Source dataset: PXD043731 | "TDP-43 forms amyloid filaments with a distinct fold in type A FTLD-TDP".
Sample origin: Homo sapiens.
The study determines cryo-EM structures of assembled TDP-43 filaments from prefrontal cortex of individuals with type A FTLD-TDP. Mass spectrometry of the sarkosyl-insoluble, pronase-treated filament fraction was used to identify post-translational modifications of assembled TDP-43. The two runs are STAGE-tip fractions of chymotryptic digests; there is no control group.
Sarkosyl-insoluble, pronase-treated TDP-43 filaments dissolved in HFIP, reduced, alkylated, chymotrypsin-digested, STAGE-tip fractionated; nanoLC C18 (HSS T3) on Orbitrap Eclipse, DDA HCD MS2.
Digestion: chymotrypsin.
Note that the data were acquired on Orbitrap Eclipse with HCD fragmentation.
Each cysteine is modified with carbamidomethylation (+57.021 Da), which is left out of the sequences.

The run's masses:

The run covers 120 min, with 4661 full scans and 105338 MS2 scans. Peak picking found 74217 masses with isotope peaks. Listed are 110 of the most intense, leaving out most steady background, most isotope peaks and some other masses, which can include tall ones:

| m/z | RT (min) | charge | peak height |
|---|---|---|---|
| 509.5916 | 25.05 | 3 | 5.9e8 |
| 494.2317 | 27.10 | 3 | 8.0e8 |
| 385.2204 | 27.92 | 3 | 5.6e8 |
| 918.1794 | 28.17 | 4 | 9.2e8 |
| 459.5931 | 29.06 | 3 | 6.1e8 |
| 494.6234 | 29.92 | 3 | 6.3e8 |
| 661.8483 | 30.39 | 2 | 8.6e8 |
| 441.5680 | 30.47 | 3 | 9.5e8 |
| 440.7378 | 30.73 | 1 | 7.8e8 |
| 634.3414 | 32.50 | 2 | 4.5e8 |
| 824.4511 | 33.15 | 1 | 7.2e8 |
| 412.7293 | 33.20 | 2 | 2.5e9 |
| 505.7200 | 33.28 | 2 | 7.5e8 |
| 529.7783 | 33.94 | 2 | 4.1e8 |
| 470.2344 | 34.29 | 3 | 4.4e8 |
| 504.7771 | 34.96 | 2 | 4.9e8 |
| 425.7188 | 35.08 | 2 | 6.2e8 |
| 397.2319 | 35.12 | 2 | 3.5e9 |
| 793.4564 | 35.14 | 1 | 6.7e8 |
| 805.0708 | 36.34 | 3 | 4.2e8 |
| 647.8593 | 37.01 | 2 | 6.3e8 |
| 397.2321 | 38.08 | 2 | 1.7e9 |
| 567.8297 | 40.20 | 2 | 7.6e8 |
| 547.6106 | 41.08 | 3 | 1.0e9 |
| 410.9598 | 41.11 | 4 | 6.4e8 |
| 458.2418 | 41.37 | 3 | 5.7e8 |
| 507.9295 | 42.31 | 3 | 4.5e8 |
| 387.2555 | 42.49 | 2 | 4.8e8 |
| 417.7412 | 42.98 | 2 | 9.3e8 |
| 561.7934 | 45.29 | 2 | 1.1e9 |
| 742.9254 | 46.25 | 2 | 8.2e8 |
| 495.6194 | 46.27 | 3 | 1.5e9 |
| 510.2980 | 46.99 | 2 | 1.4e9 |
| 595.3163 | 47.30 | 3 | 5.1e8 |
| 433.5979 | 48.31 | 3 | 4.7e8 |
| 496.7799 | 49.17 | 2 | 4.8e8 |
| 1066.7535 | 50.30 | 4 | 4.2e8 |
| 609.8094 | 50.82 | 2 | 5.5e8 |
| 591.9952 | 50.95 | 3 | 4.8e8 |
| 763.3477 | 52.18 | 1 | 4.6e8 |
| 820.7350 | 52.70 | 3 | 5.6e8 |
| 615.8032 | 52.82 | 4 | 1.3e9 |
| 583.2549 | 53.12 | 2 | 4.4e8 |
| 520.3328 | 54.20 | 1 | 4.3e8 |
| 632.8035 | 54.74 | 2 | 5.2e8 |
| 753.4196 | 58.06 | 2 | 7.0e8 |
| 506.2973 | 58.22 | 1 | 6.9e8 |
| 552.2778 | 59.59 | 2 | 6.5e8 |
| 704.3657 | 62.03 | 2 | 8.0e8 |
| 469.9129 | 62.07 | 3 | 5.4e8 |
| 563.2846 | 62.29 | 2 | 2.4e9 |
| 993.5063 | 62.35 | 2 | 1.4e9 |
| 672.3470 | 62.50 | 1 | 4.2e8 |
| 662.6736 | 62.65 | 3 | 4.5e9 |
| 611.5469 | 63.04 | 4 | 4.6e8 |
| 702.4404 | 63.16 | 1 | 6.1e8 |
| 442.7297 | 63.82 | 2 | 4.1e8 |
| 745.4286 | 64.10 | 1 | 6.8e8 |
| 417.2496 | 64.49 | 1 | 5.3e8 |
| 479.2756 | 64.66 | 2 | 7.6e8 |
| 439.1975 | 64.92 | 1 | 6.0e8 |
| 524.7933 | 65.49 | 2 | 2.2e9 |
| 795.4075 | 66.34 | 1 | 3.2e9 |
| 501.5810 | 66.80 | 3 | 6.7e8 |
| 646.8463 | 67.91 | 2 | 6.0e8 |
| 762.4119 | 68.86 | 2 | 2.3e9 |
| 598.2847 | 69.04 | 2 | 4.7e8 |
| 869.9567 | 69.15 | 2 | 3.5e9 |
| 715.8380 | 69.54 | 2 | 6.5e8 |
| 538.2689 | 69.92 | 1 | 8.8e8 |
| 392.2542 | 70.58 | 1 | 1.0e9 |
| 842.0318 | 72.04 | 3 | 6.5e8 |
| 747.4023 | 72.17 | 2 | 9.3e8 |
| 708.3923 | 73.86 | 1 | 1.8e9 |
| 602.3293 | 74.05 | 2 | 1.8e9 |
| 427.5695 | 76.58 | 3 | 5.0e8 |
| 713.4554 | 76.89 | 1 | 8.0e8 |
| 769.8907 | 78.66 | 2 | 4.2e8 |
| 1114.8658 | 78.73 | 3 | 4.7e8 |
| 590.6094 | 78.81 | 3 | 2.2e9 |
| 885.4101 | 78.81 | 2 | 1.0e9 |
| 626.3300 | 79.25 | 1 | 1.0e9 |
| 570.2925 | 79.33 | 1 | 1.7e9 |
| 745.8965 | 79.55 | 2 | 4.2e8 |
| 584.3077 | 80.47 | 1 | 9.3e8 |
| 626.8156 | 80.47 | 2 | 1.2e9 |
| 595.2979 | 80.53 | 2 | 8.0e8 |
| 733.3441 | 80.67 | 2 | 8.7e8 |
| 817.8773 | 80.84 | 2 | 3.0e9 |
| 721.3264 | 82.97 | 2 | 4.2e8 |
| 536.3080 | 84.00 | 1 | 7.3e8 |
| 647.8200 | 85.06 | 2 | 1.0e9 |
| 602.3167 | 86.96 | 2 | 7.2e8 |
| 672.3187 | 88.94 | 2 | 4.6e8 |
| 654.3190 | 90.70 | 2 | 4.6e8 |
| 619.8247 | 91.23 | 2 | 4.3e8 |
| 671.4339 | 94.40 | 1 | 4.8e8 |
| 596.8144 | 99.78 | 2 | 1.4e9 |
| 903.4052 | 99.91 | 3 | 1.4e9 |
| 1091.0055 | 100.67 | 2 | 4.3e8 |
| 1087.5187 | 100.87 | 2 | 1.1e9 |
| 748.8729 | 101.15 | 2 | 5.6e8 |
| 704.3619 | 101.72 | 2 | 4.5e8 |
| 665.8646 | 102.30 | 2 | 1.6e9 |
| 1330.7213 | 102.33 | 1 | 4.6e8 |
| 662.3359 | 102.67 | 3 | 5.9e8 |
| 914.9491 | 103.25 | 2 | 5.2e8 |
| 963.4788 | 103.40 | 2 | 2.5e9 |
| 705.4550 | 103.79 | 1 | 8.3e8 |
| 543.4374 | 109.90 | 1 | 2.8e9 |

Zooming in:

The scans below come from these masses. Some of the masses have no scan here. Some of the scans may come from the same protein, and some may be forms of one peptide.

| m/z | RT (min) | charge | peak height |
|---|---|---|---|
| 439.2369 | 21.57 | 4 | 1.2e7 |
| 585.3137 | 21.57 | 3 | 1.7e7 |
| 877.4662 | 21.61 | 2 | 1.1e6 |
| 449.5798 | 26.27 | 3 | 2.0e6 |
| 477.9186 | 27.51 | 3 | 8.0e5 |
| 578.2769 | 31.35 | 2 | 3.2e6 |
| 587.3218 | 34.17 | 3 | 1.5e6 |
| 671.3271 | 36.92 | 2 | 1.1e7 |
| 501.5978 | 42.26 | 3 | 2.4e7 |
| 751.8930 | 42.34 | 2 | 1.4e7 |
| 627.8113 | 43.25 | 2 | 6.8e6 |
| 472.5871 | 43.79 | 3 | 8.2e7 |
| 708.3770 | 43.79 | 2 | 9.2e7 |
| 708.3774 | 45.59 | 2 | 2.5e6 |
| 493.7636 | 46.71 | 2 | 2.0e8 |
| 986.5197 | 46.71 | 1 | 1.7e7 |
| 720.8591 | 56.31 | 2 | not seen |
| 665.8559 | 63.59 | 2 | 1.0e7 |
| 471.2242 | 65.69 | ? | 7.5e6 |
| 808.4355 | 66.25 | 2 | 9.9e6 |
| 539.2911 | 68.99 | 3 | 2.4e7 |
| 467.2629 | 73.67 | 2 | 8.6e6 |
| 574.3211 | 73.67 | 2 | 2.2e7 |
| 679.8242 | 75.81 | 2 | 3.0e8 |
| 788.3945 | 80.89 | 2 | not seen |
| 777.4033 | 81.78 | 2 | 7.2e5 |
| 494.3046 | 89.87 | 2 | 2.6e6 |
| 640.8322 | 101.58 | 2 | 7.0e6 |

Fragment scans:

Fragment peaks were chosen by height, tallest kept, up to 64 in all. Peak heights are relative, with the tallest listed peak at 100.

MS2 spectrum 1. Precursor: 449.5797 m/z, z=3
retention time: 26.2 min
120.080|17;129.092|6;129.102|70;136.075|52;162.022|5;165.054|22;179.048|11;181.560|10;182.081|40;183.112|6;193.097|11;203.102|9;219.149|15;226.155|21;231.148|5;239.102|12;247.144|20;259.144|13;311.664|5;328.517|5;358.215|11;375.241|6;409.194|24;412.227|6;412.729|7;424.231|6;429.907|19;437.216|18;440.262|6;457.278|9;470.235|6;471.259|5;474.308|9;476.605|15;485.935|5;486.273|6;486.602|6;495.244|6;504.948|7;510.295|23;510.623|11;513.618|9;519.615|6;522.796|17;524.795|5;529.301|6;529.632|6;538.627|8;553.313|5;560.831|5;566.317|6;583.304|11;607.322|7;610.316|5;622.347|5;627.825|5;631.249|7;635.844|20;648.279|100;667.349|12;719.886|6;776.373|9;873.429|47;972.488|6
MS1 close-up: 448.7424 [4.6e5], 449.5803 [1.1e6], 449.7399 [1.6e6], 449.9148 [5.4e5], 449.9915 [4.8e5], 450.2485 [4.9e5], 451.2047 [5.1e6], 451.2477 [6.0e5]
Interpreted peaks: 179.05 -> y1, 648.28 -> y5, 776.37 -> y6, 873.43 -> y7, 437.22 -> y7 2+, 972.49 -> y8, 375.24 -> b3, 474.31 -> b4, 631.25 -> y5-NH3, 259.14 -> b2-NH3, 358.22 -> b3-NH3, 457.28 -> b4-NH3, 470.24 -> int. PRSE, 120.08 -> immonium F
Proposed peptide: KFVVPKPRSEC
Assignment confidence: 0.99
Source protein: Solute carrier family 25 member 3 (SLC25A3, Q00325)

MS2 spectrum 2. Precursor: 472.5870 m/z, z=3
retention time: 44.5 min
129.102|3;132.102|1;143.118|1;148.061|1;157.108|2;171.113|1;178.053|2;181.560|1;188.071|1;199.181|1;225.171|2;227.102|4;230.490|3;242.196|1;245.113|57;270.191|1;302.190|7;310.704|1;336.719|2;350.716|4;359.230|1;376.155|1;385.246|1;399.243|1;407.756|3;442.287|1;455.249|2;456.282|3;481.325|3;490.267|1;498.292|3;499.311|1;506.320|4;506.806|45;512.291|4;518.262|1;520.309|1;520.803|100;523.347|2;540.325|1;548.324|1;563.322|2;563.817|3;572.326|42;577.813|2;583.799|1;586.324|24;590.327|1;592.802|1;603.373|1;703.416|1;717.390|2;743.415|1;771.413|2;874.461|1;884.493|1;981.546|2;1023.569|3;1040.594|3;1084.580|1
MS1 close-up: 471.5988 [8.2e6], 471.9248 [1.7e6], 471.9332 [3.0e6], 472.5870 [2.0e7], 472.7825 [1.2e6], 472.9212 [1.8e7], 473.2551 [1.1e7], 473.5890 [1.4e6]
Interpreted peaks: 148.06 -> y1, 245.11 -> y2, 376.16 -> y3, 270.19 -> b2, 523.35 -> b4, 310.70 -> b5 2+, 359.23 -> b6 2+, 407.76 -> b7 2+, 456.28 -> b8 2+, 1040.59 -> b9, 520.80 -> b9 2+, 586.32 -> b10 2+, 227.10 -> y2-H2O, 506.32 -> b4-NH3, 603.37 -> b5-NH3, 302.19 -> b5-NH3 2+, 350.72 -> b6-NH3 2+, 399.24 -> b7-NH3 2+, 1023.57 -> b9-NH3, 512.29 -> b9-NH3 2+, 577.81 -> b10-NH3 2+, 242.20 -> a2, 518.26 -> int. PPPPE
Proposed peptide: RLPRPPPPEMPE
Assignment confidence: 0.99
Source protein: Solute carrier family 25 member 3 (SLC25A3, Q00325)

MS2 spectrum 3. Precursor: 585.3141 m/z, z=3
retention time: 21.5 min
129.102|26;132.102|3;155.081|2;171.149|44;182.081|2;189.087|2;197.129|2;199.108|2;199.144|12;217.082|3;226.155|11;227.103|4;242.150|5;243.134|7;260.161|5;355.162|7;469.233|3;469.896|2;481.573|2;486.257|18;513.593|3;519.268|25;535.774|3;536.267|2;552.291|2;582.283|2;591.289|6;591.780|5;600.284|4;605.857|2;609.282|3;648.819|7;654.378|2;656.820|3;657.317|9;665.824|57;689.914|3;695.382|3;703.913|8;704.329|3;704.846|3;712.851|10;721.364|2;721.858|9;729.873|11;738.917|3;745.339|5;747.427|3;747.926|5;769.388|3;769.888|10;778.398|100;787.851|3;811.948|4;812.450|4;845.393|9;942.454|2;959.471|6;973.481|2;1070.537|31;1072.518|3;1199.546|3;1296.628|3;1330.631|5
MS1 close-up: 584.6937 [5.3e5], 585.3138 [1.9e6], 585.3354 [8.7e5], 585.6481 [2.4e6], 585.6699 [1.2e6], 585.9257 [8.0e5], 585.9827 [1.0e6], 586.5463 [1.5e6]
Interpreted peaks: 132.10 -> y1, 260.16 -> y2, 486.26 -> y4, 1330.63 -> y11, 665.82 -> y11 2+, 729.87 -> y12 2+, 778.40 -> y13 2+, 519.27 -> y13 3+, 552.29 -> y14 3+, 199.14 -> b2, 242.15 -> y2-H2O, 243.13 -> y2-NH3, 469.23 -> y4-NH3, 656.82 -> y11-H2O 2+, 657.32 -> y11-NH3 2+, 721.36 -> y12-NH3 2+, 769.39 -> y13-H2O 2+, 769.89 -> y13-NH3 2+, 171.15 -> a2, 189.09 -> int. SE-CO, 197.13 -> int. VP, 199.11 -> int. PE-CO, 217.08 -> int. SE, 226.16 -> int. PK, 227.10 -> int. PE, 355.16 -> int. PEQ, 695.38 -> int. PKPRSE
Proposed peptide: VVPKPRSECSKPEQL
Assignment confidence: 0.90
Source protein: Solute carrier family 25 member 3 (SLC25A3, Q00325)

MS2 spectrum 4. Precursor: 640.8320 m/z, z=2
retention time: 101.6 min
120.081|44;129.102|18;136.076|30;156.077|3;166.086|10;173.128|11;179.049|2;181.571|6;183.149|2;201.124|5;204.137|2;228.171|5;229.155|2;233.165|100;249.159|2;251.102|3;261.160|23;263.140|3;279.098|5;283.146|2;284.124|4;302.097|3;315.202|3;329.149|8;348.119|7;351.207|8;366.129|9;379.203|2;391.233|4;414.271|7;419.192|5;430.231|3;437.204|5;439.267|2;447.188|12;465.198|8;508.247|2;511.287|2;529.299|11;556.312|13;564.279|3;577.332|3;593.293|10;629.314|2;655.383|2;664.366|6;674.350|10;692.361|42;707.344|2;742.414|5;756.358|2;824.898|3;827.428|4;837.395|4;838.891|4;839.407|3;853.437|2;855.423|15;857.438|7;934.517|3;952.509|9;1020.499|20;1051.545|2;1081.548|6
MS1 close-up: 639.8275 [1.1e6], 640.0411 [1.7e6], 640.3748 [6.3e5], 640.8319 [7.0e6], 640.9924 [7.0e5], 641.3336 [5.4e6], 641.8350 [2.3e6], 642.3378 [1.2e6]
Interpreted peaks: 166.09 -> y1, 329.15 -> y2, 556.31 -> y4, 655.38 -> y5, 742.41 -> y6, 857.44 -> y7, 1020.50 -> y8, 261.16 -> b2, 853.44 -> b7, 952.51 -> b8, 707.34 -> b6-H2O, 233.17 -> a2, 228.17 -> int. VK, 251.10 -> int. YD-CO, 263.14 -> int. VY, 279.10 -> int. YD, 315.20 -> int. SVK, 348.12 -> int. YDS-H2O, 366.13 -> int. YDS, 391.23 -> int. KVY, 414.27 -> int. SVKV, 430.23 -> int. DSVK, 465.20 -> int. YDSV, 120.08 -> immonium F, 136.08 -> immonium Y
Proposed peptide: FIYDSVKVYF
Assignment confidence: 0.99
Source protein: Solute carrier family 25 member 3 (SLC25A3, Q00325)

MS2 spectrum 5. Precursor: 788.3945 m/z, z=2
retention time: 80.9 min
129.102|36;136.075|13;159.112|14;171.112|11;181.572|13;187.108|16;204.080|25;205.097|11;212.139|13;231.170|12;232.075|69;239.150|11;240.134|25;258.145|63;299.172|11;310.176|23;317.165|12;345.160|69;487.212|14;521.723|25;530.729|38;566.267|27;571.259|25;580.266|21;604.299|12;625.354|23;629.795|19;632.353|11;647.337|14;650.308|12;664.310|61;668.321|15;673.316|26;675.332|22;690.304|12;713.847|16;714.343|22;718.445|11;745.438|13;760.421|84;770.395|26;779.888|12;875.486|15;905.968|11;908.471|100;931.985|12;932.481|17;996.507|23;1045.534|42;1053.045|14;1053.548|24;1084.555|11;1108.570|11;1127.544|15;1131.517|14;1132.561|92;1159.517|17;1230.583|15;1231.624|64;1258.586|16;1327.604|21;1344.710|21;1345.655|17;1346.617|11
Interpreted peaks: 231.17 -> y2, 908.47 -> y9, 1045.53 -> y10, 1132.56 -> y11, 1231.62 -> y12, 1344.71 -> y13, 232.08 -> b2, 345.16 -> b3, 668.32 -> b6, 487.21 -> b9 2+, 530.73 -> b10 2+, 1159.52 -> b11, 580.27 -> b11 2+, 1258.59 -> b12, 629.80 -> b12 2+, 673.32 -> b13 2+, 650.31 -> b6-H2O, 521.72 -> b10-H2O 2+, 571.26 -> b11-H2O 2+, 1327.60 -> b13-H2O, 664.31 -> b13-H2O 2+, 713.85 -> b14-H2O 2+, 204.08 -> a2, 317.17 -> a3, 1131.52 -> a11, 1230.58 -> a12, 779.89 -> precursor-NH3 2+, 159.11 -> int. VS-CO, 187.11 -> int. VS, 714.34 -> b14-H2O 2+ isotope
Proposed peptide: CAIVSHPADSVVSVL with a sodium ion in place of a proton (+21.982 Da); the site is not settled
Assignment confidence: 0.90
Source protein: Solute carrier family 25 member 3 (SLC25A3, Q00325)

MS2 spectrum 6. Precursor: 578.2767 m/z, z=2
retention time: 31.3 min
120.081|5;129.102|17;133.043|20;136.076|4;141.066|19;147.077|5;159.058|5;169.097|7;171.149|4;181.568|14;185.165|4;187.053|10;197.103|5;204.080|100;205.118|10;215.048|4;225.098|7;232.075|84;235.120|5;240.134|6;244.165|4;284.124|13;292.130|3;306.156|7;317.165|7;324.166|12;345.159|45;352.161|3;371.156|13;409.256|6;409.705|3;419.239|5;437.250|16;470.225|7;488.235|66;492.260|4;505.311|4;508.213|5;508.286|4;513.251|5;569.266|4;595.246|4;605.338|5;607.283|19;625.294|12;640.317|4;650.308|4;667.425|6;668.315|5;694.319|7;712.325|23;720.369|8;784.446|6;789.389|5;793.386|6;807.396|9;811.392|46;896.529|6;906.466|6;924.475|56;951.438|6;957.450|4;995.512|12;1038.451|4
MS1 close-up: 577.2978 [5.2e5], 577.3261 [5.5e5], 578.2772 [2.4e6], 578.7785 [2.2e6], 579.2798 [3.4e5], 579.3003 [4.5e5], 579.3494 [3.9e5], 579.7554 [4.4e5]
Against scan 5, this peptide measures about 420.24 Da lighter. Shared peaks include that scan's b2, b3 and b6. Shifted by that mass: that scan's y9 to 488.24 (y5 here), y10 to 625.29 (y6 here), y11 to 712.33 (y7 here), y12 to 811.39 (y8 here), y13 to 924.48 (y9 here).
Interpreted peaks: 205.12 -> y2, 488.24 -> y5, 625.29 -> y6, 712.33 -> y7, 811.39 -> y8, 924.48 -> y9, 995.51 -> y10, 232.08 -> b2, 345.16 -> b3, 668.32 -> b6, 951.44 -> b9, 470.23 -> y5-H2O, 607.28 -> y6-H2O, 694.32 -> y7-H2O, 793.39 -> y8-H2O, 906.47 -> y9-H2O, 513.25 -> b5-H2O, 650.31 -> b6-H2O, 409.71 -> b8-H2O 2+, 133.04 -> a1, 204.08 -> a2, 317.17 -> a3, 569.27 -> precursor-H2O 2+, 169.10 -> int. PA, 197.10 -> int. SH-CO, 225.10 -> int. SH, 235.12 -> int. HP, 284.12 -> int. PAD, 306.16 -> int. HPA, 324.17 -> int. VSH, 371.16 -> int. PADS, 437.25 -> int. IVSH
Proposed peptide: CAIVSHPADSV
Assignment confidence: 0.99
Source protein: Solute carrier family 25 member 3 (SLC25A3, Q00325)

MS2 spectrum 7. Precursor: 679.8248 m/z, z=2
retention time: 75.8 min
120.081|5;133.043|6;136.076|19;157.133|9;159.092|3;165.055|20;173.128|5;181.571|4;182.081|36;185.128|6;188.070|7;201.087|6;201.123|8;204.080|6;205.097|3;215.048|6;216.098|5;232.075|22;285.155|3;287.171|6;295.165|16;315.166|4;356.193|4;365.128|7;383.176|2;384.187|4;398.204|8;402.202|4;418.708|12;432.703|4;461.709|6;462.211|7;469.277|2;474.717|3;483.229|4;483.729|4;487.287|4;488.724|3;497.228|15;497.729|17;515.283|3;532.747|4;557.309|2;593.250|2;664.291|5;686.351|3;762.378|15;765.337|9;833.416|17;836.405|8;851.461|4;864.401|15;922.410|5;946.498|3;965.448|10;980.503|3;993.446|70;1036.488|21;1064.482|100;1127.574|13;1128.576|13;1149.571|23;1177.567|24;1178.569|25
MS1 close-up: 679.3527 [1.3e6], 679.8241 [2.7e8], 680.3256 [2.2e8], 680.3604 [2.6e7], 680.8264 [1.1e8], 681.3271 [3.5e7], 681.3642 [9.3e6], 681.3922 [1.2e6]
Interpreted peaks: 182.08 -> y1, 295.17 -> y2, 851.46 -> y7, 980.50 -> y8, 1127.57 -> y9, 232.08 -> b2, 664.29 -> b5, 765.34 -> b6, 864.40 -> b7, 432.70 -> b7 2+, 993.45 -> b8, 497.23 -> b8 2+, 1064.48 -> b9, 532.75 -> b9 2+, 1177.57 -> b10, 204.08 -> a2, 836.41 -> a7, 965.45 -> a8, 1036.49 -> a9, 1149.57 -> a10, 157.13 -> int. AL-CO, 173.13 -> int. TV-CO, 185.13 -> int. AL, 201.09 -> int. EA, 201.12 -> int. TV, 593.25 -> int. CFER, 120.08 -> immonium F, 133.04 -> immonium C(cam), 136.08 -> immonium Y, 497.73 -> b8 2+ isotope, 1128.58 -> y9 isotope, 1178.57 -> b10 isotope
Proposed peptide: ACFERTVEALY
Assignment confidence: 0.99
Source protein: Solute carrier family 25 member 3 (SLC25A3, Q00325)

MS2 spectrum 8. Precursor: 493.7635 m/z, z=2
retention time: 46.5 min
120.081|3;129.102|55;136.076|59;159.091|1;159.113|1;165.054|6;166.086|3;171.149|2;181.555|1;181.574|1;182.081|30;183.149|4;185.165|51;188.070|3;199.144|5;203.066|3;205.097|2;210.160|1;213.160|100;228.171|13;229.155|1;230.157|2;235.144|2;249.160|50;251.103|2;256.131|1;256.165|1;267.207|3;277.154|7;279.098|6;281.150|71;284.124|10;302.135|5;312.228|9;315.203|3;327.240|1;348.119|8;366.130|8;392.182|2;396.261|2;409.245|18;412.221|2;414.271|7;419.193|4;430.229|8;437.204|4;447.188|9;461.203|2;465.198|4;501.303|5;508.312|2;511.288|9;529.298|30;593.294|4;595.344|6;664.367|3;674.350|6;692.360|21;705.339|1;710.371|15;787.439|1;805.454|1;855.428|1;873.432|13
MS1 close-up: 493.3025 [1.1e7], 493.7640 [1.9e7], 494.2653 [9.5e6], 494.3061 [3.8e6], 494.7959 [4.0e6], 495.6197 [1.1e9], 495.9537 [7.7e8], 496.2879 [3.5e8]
Interpreted peaks: 182.08 -> y1, 281.15 -> y2, 409.25 -> y3, 508.31 -> y4, 595.34 -> y5, 710.37 -> y6, 873.43 -> y7, 277.15 -> b2, 392.18 -> b3, 692.36 -> y6-H2O, 855.43 -> y7-H2O, 461.20 -> b4-H2O, 787.44 -> b7-H2O, 249.16 -> a2, 203.07 -> int. DS, 228.17 -> int. VK, 251.10 -> int. YD-CO, 279.10 -> int. YD, 284.12 -> int. DSV-H2O, 302.14 -> int. DSV, 315.20 -> int. SVK, 327.24 -> int. VKV, 348.12 -> int. YDS-H2O, 366.13 -> int. YDS, 414.27 -> int. SVKV, 430.23 -> int. DSVK, 465.20 -> int. YDSV, 136.08 -> immonium Y
Proposed peptide: IYDSVKVY
Assignment confidence: 0.99
Source protein: Solute carrier family 25 member 3 (SLC25A3, Q00325)

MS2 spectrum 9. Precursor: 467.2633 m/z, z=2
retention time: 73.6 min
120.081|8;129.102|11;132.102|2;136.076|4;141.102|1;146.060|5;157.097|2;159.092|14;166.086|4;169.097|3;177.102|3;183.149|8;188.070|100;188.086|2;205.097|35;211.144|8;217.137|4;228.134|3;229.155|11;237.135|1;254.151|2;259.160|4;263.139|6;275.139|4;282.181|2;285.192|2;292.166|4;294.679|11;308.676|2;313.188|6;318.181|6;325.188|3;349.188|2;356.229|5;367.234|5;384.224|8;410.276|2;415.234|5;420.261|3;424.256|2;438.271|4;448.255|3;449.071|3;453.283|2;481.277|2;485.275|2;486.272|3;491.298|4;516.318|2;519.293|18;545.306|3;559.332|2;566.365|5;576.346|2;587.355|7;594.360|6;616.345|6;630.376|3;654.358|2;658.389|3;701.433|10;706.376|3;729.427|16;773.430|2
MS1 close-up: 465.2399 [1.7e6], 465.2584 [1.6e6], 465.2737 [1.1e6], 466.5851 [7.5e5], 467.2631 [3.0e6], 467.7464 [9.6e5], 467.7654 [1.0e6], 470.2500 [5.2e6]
Interpreted peaks: 205.10 -> y1, 318.18 -> y2, 415.23 -> y3, 486.27 -> y4, 292.17 -> b2, 349.19 -> b3, 448.26 -> b4, 519.29 -> b5, 616.35 -> b6, 308.68 -> b6 2+, 729.43 -> b7, 275.14 -> b2-NH3, 420.26 -> a4, 491.30 -> a5, 701.43 -> a7, 228.13 -> int. GVA, 282.18 -> int. APL, 285.19 -> int. KGV, 325.19 -> int. GVAP, 356.23 -> int. KGVA, 136.08 -> immonium Y, 159.09 -> immonium W
Proposed peptide: YKGVAPLW
Assignment confidence: 0.99
Source protein: Solute carrier family 25 member 3 (SLC25A3, Q00325)

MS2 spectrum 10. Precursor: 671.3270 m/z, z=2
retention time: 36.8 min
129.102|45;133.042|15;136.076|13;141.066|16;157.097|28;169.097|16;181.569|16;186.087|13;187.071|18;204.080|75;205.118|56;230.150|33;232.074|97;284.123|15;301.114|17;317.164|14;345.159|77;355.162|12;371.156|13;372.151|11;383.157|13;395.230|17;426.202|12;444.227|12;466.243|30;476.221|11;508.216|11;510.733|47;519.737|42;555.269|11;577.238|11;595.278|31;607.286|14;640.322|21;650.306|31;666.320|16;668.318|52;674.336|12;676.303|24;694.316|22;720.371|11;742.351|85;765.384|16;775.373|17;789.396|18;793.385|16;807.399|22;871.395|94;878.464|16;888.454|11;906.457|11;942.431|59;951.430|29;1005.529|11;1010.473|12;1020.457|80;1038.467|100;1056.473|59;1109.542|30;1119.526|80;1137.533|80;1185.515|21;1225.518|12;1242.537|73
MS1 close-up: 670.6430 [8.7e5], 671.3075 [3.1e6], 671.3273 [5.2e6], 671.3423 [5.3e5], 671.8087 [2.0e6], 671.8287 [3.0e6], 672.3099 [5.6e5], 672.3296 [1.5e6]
Against scan 6, the neutral mass is about 186.10 Da heavier. Recurring here: scan 6's b2, b3, b6 and b9. Shifted by that mass: scan 6's y5 to 674.34 (y7 here).
Interpreted peaks: 205.12 -> y2, 674.34 -> y7, 232.07 -> b2, 345.16 -> b3, 444.23 -> b4, 668.32 -> b6, 951.43 -> b9, 476.22 -> b9 2+, 1038.47 -> b10, 519.74 -> b10 2+, 1137.53 -> b11, 793.39 -> y8-H2O, 650.31 -> b6-H2O, 1020.46 -> b10-H2O, 510.73 -> b10-H2O 2+, 1119.53 -> b11-H2O, 133.04 -> a1, 204.08 -> a2, 317.16 -> a3, 640.32 -> a6, 1010.47 -> a10, 1109.54 -> a11, 169.10 -> int. PA, 187.07 -> int. AD, 284.12 -> int. PAD, 371.16 -> int. PADS
Proposed peptide: CAIVSHPADSVVS
Assignment confidence: 0.99
Source protein: Solute carrier family 25 member 3 (SLC25A3, Q00325)

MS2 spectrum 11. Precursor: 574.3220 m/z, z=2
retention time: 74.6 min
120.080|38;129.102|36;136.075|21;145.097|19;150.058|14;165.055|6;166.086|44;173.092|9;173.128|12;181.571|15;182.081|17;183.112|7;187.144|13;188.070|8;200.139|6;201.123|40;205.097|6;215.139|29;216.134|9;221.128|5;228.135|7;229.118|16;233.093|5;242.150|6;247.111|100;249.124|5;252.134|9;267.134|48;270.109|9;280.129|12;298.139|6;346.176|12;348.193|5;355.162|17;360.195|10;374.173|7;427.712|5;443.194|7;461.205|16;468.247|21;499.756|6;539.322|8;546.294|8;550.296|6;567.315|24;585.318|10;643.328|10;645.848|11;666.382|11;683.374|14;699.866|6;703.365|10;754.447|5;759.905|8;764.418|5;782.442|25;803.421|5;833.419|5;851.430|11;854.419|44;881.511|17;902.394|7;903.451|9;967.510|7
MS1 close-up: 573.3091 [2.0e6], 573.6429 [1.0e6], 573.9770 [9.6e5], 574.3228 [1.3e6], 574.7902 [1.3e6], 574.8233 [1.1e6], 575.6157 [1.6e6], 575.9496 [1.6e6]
Interpreted peaks: 166.09 -> y1, 267.13 -> y2, 216.13 -> b2, 683.37 -> b6, 782.44 -> b7, 881.51 -> b8, 249.12 -> y2-H2O, 348.19 -> y3-H2O, 754.45 -> a7, 355.16 -> int. PEQ, 468.25 -> int. PEQL, 567.32 -> int. PEQLV, 666.38 -> int. PEQLVV, 120.08 -> immonium F
Proposed peptide: SKPEQLVVTF
Assignment confidence: 0.99
Source protein: Solute carrier family 25 member 3 (SLC25A3, Q00325)

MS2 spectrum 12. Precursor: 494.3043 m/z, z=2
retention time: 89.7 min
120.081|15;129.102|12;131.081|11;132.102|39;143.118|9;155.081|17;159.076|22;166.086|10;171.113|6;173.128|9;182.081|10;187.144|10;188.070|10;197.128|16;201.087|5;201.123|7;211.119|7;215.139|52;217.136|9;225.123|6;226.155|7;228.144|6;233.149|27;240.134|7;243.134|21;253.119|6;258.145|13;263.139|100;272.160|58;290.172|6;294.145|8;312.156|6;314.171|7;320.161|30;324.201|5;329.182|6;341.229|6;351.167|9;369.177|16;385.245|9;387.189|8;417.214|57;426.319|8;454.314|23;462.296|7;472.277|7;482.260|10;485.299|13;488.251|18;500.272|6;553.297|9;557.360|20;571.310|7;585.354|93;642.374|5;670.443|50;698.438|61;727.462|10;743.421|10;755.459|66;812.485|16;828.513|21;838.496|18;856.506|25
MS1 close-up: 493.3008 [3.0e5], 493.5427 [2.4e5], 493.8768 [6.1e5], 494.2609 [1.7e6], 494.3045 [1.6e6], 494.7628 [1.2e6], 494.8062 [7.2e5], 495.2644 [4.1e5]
Interpreted peaks: 132.10 -> y1, 233.15 -> y2, 290.17 -> y3, 228.14 -> b2, 341.23 -> b3, 454.31 -> b4, 585.35 -> b5, 698.44 -> b6, 755.46 -> b7, 856.51 -> b8, 215.14 -> y2-H2O, 272.16 -> y3-H2O, 385.25 -> y4-H2O, 211.12 -> b2-NH3, 324.20 -> b3-NH3, 838.50 -> b8-H2O, 426.32 -> a4, 557.36 -> a5, 670.44 -> a6, 727.46 -> a7, 828.51 -> a8, 485.30 -> precursor-H2O 2+, 131.08 -> int. GT-CO, 143.12 -> int. IG-CO, 159.08 -> int. GT, 171.11 -> int. IG
Proposed peptide: ARIIMIGTL
Assignment confidence: 0.99
Source protein: Solute carrier family 25 member 3 (SLC25A3, Q00325)

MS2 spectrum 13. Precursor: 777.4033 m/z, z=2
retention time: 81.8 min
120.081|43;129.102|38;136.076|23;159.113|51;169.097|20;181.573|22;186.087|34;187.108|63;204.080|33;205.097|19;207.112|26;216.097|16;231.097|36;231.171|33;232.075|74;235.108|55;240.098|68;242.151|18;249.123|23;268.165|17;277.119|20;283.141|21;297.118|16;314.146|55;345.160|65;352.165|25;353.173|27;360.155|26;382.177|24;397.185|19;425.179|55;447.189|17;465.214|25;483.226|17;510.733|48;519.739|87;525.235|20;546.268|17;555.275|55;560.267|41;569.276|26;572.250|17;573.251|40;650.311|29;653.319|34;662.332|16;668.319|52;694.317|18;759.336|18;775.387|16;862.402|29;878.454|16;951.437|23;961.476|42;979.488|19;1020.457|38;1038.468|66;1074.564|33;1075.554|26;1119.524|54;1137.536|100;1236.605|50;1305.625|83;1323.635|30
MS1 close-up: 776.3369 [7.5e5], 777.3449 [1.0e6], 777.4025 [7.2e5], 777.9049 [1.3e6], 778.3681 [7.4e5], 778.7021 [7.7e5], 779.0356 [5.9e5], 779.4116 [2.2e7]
Against scan 5, this peptide measures about 21.98 Da lighter. The peaks in common include that scan's b2, b3, b6 and y2. Moved by the same mass, divided by the ion's charge: scan 5's b10 2+ to 519.74, b11 to 1137.54, b11 2+ to 569.28, b12 to 1236.61.
Interpreted peaks: 231.17 -> y2, 232.08 -> b2, 345.16 -> b3, 668.32 -> b6, 951.44 -> b9, 1038.47 -> b10, 519.74 -> b10 2+, 1137.54 -> b11, 569.28 -> b11 2+, 1236.61 -> b12, 1323.64 -> b13, 650.31 -> b6-H2O, 1020.46 -> b10-H2O, 510.73 -> b10-H2O 2+, 1119.52 -> b11-H2O, 560.27 -> b11-H2O 2+, 1305.63 -> b13-H2O, 653.32 -> b13-H2O 2+, 204.08 -> a2, 159.11 -> int. VS-CO, 169.10 -> int. PA, 187.11 -> int. VS
Proposed peptide: CAIVSHPADSVVSVL
Assignment confidence: 0.99
Source protein: Solute carrier family 25 member 3 (SLC25A3, Q00325)

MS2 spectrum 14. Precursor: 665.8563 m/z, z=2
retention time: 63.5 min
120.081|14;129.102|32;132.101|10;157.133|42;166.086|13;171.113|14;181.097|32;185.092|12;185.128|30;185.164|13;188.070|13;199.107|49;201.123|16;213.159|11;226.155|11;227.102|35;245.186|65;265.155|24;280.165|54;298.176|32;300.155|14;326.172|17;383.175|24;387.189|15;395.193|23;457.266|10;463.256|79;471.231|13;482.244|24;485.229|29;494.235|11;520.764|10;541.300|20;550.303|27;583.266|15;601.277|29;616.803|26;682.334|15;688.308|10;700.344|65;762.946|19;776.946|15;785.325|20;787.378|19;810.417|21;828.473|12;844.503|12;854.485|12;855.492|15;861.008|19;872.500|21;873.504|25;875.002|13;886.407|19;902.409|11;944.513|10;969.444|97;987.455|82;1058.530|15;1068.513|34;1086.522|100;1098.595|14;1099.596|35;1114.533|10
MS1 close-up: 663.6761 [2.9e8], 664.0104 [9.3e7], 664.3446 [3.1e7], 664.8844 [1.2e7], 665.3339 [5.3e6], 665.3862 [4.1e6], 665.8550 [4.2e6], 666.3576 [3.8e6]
Interpreted peaks: 132.10 -> y1, 245.19 -> y2, 185.13 -> b2, 300.16 -> b3, 387.19 -> b4, 886.41 -> b9, 987.46 -> b10, 494.24 -> b10 2+, 1086.52 -> b11, 969.44 -> b10-H2O, 485.23 -> b10-H2O 2+, 1068.51 -> b11-H2O, 157.13 -> a2, 1058.53 -> a11, 601.28 -> int. PKGCGT
Proposed peptide: ALDSPKGCGTVLL
Assignment confidence: 0.99
Source protein: Large ribosomal subunit protein eL18 (RPL18, Q07020)

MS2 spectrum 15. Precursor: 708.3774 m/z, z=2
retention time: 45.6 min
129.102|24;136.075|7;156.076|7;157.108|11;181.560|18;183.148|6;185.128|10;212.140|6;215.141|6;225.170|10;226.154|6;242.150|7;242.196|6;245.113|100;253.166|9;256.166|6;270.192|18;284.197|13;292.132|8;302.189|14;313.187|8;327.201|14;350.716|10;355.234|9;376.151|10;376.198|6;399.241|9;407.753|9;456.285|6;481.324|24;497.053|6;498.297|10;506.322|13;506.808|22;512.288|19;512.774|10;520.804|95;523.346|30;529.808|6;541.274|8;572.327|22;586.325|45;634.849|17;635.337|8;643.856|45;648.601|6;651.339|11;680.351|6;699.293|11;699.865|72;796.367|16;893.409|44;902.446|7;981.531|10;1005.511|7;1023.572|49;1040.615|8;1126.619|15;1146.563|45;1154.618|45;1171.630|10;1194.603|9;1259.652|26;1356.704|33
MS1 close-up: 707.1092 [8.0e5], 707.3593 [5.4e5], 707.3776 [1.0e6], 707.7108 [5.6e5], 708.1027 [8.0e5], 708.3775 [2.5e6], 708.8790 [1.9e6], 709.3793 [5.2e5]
Same neutral mass as scan 2, at another charge. Shared peaks include that scan's b4, b7 2+, b8 2+, b9, b9 2+, b10 2+, y2 and y3.
Interpreted peaks: 245.11 -> y2, 376.15 -> y3, 699.29 -> y6, 796.37 -> y7, 893.41 -> y8, 1146.56 -> y10, 1259.65 -> y11, 270.19 -> b2, 523.35 -> b4, 407.75 -> b7 2+, 456.29 -> b8 2+, 1040.62 -> b9, 520.80 -> b9 2+, 1171.63 -> b10, 586.33 -> b10 2+, 634.85 -> b11 2+, 253.17 -> b2-NH3, 506.32 -> b4-NH3, 350.72 -> b6-NH3 2+, 399.24 -> b7-NH3 2+, 1023.57 -> b9-NH3, 512.29 -> b9-NH3 2+, 1154.62 -> b10-NH3, 242.20 -> a2, 699.87 -> precursor-NH3 2+
Proposed peptide: RLPRPPPPEMPE
Assignment confidence: 0.99
Source protein: Solute carrier family 25 member 3 (SLC25A3, Q00325)

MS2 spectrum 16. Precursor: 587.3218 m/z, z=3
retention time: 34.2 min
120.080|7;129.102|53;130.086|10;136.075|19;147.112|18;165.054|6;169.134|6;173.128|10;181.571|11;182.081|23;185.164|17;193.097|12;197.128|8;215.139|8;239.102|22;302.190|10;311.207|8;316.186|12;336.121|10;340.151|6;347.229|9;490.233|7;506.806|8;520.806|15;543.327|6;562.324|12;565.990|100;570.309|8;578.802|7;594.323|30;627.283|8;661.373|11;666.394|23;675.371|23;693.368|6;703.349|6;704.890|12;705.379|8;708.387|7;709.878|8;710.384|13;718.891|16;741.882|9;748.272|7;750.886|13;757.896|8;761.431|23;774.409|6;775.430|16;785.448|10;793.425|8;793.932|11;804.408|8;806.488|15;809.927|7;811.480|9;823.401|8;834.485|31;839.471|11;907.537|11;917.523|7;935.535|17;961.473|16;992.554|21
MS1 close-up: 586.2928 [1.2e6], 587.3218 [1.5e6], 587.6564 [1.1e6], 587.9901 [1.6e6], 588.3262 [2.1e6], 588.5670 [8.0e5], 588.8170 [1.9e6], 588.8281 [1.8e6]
Interpreted peaks: 147.11 -> y1, 347.23 -> y3, 520.81 -> b9 2+, 594.32 -> b10 2+, 750.89 -> b13 2+, 129.10 -> y1-H2O, 130.09 -> y1-NH3, 793.43 -> y14-H2O 2+, 302.19 -> b5-NH3 2+, 741.88 -> b13-H2O 2+, 565.99 -> precursor-CH4SO 3+, 793.93 -> y14-H2O 2+ isotope
Proposed peptide: RLPRPPPPEM[Oxidation]PESLK
Assignment confidence: 0.85
Source protein: Solute carrier family 25 member 3 (SLC25A3, Q00325)

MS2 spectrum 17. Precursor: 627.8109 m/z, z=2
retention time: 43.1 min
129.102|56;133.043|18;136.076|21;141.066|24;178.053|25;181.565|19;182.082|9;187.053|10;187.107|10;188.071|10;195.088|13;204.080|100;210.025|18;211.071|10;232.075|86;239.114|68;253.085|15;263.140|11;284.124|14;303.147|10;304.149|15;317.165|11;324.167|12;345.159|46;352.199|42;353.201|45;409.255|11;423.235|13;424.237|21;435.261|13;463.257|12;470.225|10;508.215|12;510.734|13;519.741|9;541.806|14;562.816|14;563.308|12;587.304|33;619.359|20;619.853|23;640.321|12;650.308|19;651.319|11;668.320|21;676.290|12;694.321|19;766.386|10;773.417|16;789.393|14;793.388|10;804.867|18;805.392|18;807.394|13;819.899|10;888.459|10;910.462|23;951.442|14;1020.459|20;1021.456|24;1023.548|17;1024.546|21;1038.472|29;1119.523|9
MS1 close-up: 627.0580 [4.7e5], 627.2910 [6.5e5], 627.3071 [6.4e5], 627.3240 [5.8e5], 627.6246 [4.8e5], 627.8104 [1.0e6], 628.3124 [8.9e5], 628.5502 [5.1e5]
Compared with scan 10, this peptide measures about 87.03 Da lighter. Shared peaks include that scan's b2, b3, b6, b9, b10 and b10 2+. Shifted by that mass: that scan's y7 to 587.30 (y6 here).
Interpreted peaks: 587.30 -> y6, 910.46 -> y9, 1023.55 -> y10, 232.08 -> b2, 345.16 -> b3, 668.32 -> b6, 951.44 -> b9, 1038.47 -> b10, 519.74 -> b10 2+, 793.39 -> y8-H2O, 650.31 -> b6-H2O, 1020.46 -> b10-H2O, 510.73 -> b10-H2O 2+, 1119.52 -> b11-H2O, 133.04 -> a1, 204.08 -> a2, 317.17 -> a3, 640.32 -> a6, 284.12 -> int. PAD, 324.17 -> int. VSH, 470.23 -> int. PADSV, 1021.46 -> b10-H2O isotope, 1024.55 -> y10 isotope
Proposed peptide: CAIVSHPADSVV
Assignment confidence: 0.90
Source protein: Solute carrier family 25 member 3 (SLC25A3, Q00325)

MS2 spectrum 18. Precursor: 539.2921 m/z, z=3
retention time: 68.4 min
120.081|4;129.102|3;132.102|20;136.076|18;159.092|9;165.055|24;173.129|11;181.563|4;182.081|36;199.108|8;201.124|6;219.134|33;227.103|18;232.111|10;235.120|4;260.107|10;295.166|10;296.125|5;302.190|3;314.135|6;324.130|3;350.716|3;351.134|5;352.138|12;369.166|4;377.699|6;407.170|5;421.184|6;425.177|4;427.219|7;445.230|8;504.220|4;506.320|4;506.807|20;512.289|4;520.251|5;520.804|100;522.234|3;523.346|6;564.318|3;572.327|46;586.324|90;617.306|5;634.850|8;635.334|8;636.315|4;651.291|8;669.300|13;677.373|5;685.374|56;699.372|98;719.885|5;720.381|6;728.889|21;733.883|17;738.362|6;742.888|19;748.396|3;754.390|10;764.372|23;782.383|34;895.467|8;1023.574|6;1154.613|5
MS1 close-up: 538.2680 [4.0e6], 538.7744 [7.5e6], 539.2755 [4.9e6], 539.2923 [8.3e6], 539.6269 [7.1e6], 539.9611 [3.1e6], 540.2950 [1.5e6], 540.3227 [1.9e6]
Against scan 15, this peptide measures about 200.11 Da heavier. Shared peaks include scan 15's b4, b9 2+, b10 2+ and b11 2+. Moved by the same mass: that scan's y2 to 445.23 (y4 here).
Interpreted peaks: 132.10 -> y1, 219.13 -> y2, 445.23 -> y4, 523.35 -> b4, 520.80 -> b9 2+, 586.32 -> b10 2+, 634.85 -> b11 2+, 699.37 -> b12 2+, 742.89 -> b13 2+, 201.12 -> y2-H2O, 427.22 -> y4-H2O, 506.32 -> b4-NH3, 302.19 -> b5-NH3 2+, 350.72 -> b6-NH3 2+, 1023.57 -> b9-NH3, 512.29 -> b9-NH3 2+, 1154.61 -> b10-NH3, 733.88 -> b13-H2O 2+, 199.11 -> int. PE-CO, 227.10 -> int. PE, 296.13 -> int. PES-H2O, 314.14 -> int. PES
Proposed peptide: RLPRPPPPEMPESL
Assignment confidence: 0.90
Source protein: Solute carrier family 25 member 3 (SLC25A3, Q00325)

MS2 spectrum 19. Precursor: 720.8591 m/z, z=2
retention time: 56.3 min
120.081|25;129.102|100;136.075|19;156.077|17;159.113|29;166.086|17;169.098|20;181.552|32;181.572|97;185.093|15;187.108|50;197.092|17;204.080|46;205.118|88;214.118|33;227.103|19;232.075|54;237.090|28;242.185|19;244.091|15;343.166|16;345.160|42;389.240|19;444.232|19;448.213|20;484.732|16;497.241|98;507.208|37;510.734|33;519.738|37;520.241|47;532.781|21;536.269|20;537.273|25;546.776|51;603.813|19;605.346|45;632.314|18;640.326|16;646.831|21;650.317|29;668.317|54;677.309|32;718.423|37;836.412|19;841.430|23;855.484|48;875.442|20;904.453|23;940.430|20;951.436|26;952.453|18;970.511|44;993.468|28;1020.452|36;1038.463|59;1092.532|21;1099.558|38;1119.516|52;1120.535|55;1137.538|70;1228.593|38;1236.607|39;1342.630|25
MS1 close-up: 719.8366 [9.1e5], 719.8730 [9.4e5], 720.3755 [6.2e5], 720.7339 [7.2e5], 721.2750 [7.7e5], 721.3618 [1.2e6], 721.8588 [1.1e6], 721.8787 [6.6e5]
Compared with scan 10, this peptide measures about 99.06 Da heavier. Recurring here: that scan's b2, b3, b4, b6, b9, b10, b10 2+ and b11.
Interpreted peaks: 205.12 -> y2, 232.08 -> b2, 345.16 -> b3, 444.23 -> b4, 668.32 -> b6, 836.41 -> b8, 951.44 -> b9, 1038.46 -> b10, 519.74 -> b10 2+, 1137.54 -> b11, 1236.61 -> b12, 187.11 -> y2-H2O, 650.32 -> b6-H2O, 1020.45 -> b10-H2O, 510.73 -> b10-H2O 2+, 1119.52 -> b11-H2O, 204.08 -> a2, 640.33 -> a6, 520.24 -> b10 2+ isotope
Proposed peptide: CAIVSHPADSVVSV
Assignment confidence: 0.99
Source protein: Solute carrier family 25 member 3 (SLC25A3, Q00325)

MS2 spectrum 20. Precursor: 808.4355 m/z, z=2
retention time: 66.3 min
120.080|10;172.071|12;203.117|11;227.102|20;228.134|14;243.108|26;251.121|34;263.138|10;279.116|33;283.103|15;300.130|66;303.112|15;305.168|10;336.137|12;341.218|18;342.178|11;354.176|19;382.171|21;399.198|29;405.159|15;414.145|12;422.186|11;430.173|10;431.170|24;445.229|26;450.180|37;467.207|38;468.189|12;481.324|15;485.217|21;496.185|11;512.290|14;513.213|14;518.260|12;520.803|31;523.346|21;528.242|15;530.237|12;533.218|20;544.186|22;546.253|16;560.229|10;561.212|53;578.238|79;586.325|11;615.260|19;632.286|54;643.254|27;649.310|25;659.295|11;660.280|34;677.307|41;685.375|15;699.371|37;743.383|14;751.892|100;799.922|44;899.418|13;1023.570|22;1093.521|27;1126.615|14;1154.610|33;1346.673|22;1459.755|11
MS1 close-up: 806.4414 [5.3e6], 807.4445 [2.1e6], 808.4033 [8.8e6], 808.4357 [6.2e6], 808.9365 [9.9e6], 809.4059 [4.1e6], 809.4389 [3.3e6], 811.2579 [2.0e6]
The same neutral mass as scan 18, in a different charge state, but 2 min earlier. Shared peaks include scan 18's b4, b9 2+, b10 2+, b12 2+ and y4.
Interpreted peaks: 445.23 -> y4, 899.42 -> y8, 1093.52 -> y10, 1346.67 -> y12, 1459.76 -> y13, 523.35 -> b4, 520.80 -> b9 2+, 586.33 -> b10 2+, 699.37 -> b12 2+, 1023.57 -> b9-NH3, 512.29 -> b9-NH3 2+, 1154.61 -> b10-NH3, 799.92 -> precursor-NH3 2+, 518.26 -> int. PPPPE
Proposed peptide: RLPRPPPPEMPESL
Assignment confidence: 0.99
Source protein: Solute carrier family 25 member 3 (SLC25A3, Q00325)

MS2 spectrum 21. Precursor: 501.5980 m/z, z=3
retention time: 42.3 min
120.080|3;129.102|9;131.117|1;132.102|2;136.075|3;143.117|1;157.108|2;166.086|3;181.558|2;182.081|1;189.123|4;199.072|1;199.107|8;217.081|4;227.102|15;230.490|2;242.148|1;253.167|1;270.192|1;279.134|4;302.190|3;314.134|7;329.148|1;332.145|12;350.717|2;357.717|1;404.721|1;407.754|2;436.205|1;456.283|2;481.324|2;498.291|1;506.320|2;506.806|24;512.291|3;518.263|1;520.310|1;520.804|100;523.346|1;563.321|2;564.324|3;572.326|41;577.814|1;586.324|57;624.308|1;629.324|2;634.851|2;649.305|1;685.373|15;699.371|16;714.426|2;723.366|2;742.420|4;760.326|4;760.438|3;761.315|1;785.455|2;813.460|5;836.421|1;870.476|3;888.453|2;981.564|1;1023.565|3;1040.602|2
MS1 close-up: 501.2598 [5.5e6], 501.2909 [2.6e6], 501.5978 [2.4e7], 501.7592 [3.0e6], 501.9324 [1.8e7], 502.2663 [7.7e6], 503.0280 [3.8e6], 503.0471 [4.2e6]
Against scan 15, this peptide measures about 87.03 Da heavier. Shared peaks include scan 15's b2, b4, b7 2+, b8 2+, b9, b9 2+, b10 2+ and b11 2+. Moved by the same mass: scan 15's y2 to 332.15 (y3 here).
Interpreted peaks: 332.15 -> y3, 270.19 -> b2, 523.35 -> b4, 407.75 -> b7 2+, 456.28 -> b8 2+, 1040.60 -> b9, 520.80 -> b9 2+, 586.32 -> b10 2+, 634.85 -> b11 2+, 699.37 -> b12 2+, 217.08 -> y2-H2O, 314.13 -> y3-H2O, 253.17 -> b2-NH3, 506.32 -> b4-NH3, 302.19 -> b5-NH3 2+, 350.72 -> b6-NH3 2+, 1023.57 -> b9-NH3, 512.29 -> b9-NH3 2+, 577.81 -> b10-NH3 2+, 199.11 -> int. PE-CO, 227.10 -> int. PE, 518.26 -> int. PPPPE, 649.31 -> int. PPPPEM
Proposed peptide: RLPRPPPPEMPES
Assignment confidence: 0.99
Source protein: Solute carrier family 25 member 3 (SLC25A3, Q00325)

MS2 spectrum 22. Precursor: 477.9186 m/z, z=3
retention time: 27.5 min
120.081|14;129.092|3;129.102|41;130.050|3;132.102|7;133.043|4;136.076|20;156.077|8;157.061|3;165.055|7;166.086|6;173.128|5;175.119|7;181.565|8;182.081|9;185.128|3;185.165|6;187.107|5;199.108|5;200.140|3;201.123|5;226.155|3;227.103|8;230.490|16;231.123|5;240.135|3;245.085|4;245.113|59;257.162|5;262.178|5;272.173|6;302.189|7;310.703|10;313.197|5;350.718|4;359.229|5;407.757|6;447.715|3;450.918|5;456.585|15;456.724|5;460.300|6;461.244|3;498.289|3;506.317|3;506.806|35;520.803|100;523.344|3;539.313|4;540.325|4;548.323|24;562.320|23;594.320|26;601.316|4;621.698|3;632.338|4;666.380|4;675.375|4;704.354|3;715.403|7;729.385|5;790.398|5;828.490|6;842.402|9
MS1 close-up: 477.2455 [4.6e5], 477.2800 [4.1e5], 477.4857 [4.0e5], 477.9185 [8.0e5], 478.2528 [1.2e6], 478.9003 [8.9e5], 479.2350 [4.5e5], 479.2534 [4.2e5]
Compared with scan 15, the neutral mass is about 15.99 Da heavier. Recurring here: scan 15's b4, b7 2+, b9 2+ and y2. Moved by the same mass, divided by the ion's charge: scan 15's b10 2+ to 594.32.
Interpreted peaks: 245.11 -> y2, 523.34 -> b4, 262.18 -> b4 2+, 310.70 -> b5 2+, 359.23 -> b6 2+, 407.76 -> b7 2+, 520.80 -> b9 2+, 594.32 -> b10 2+, 130.05 -> y1-H2O, 227.10 -> y2-H2O, 175.12 -> b3-H2O 2+, 506.32 -> b4-NH3, 302.19 -> b5-NH3 2+, 350.72 -> b6-NH3 2+, 456.59 -> precursor-CH4SO 3+
Proposed peptide: RLPRPPPPEM[Oxidation]PE
Assignment confidence: 0.99
Source protein: Solute carrier family 25 member 3 (SLC25A3, Q00325)

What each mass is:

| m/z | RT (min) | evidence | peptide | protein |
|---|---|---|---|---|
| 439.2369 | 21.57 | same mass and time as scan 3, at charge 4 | VVPKPRSECSKPEQL | SLC25A3 |
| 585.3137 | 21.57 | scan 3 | VVPKPRSECSKPEQL | SLC25A3 |
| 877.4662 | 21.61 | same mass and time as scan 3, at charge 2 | VVPKPRSECSKPEQL | SLC25A3 |
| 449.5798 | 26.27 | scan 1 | KFVVPKPRSEC | SLC25A3 |
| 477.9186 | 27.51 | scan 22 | RLPRPPPPEM[Oxidation]PE | SLC25A3 |
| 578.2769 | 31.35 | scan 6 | CAIVSHPADSV | SLC25A3 |
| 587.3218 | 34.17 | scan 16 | RLPRPPPPEM[Oxidation]PESLK | SLC25A3 |
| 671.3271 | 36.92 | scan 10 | CAIVSHPADSVVS | SLC25A3 |
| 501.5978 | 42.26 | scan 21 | RLPRPPPPEMPES | SLC25A3 |
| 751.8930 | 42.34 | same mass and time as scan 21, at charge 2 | RLPRPPPPEMPES | SLC25A3 |
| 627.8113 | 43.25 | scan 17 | CAIVSHPADSVV | SLC25A3 |
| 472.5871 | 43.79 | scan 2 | RLPRPPPPEMPE | SLC25A3 |
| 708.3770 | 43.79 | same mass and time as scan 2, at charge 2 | RLPRPPPPEMPE | SLC25A3 |
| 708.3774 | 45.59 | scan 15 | RLPRPPPPEMPE | SLC25A3 |
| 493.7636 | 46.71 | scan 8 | IYDSVKVY | SLC25A3 |
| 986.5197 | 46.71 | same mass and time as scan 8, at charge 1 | IYDSVKVY | SLC25A3 |
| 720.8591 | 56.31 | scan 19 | CAIVSHPADSVVSV | SLC25A3 |
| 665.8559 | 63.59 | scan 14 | ALDSPKGCGTVLL | RPL18 |
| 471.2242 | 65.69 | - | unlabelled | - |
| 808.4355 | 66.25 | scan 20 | RLPRPPPPEMPESL | SLC25A3 |
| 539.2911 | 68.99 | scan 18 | RLPRPPPPEMPESL | SLC25A3 |
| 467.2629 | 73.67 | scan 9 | YKGVAPLW | SLC25A3 |
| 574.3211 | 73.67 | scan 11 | SKPEQLVVTF | SLC25A3 |
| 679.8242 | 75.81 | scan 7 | ACFERTVEALY | SLC25A3 |
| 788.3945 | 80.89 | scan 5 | CAIVSHPADSVVSVL with a sodium ion in place of a proton (+21.982 Da) (unlocalised) | SLC25A3 |
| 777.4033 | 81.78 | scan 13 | CAIVSHPADSVVSVL | SLC25A3 |
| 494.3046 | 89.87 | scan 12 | ARIIMIGTL | SLC25A3 |
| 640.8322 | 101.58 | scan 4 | FIYDSVKVYF | SLC25A3 |

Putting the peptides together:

- Scans 1, 2, 3, 4, 5, 6, 7, 8, 9, 10, 11, 12, 13, 15, 16, 17, 18, 19, 20, 21 and 22: 17 peptides of Solute carrier family 25 member 3 (SLC25A3, Q00325). These scans cover residues 217-224, 236-267, 277-291, 317-325 and 331-355 of its 362 residues.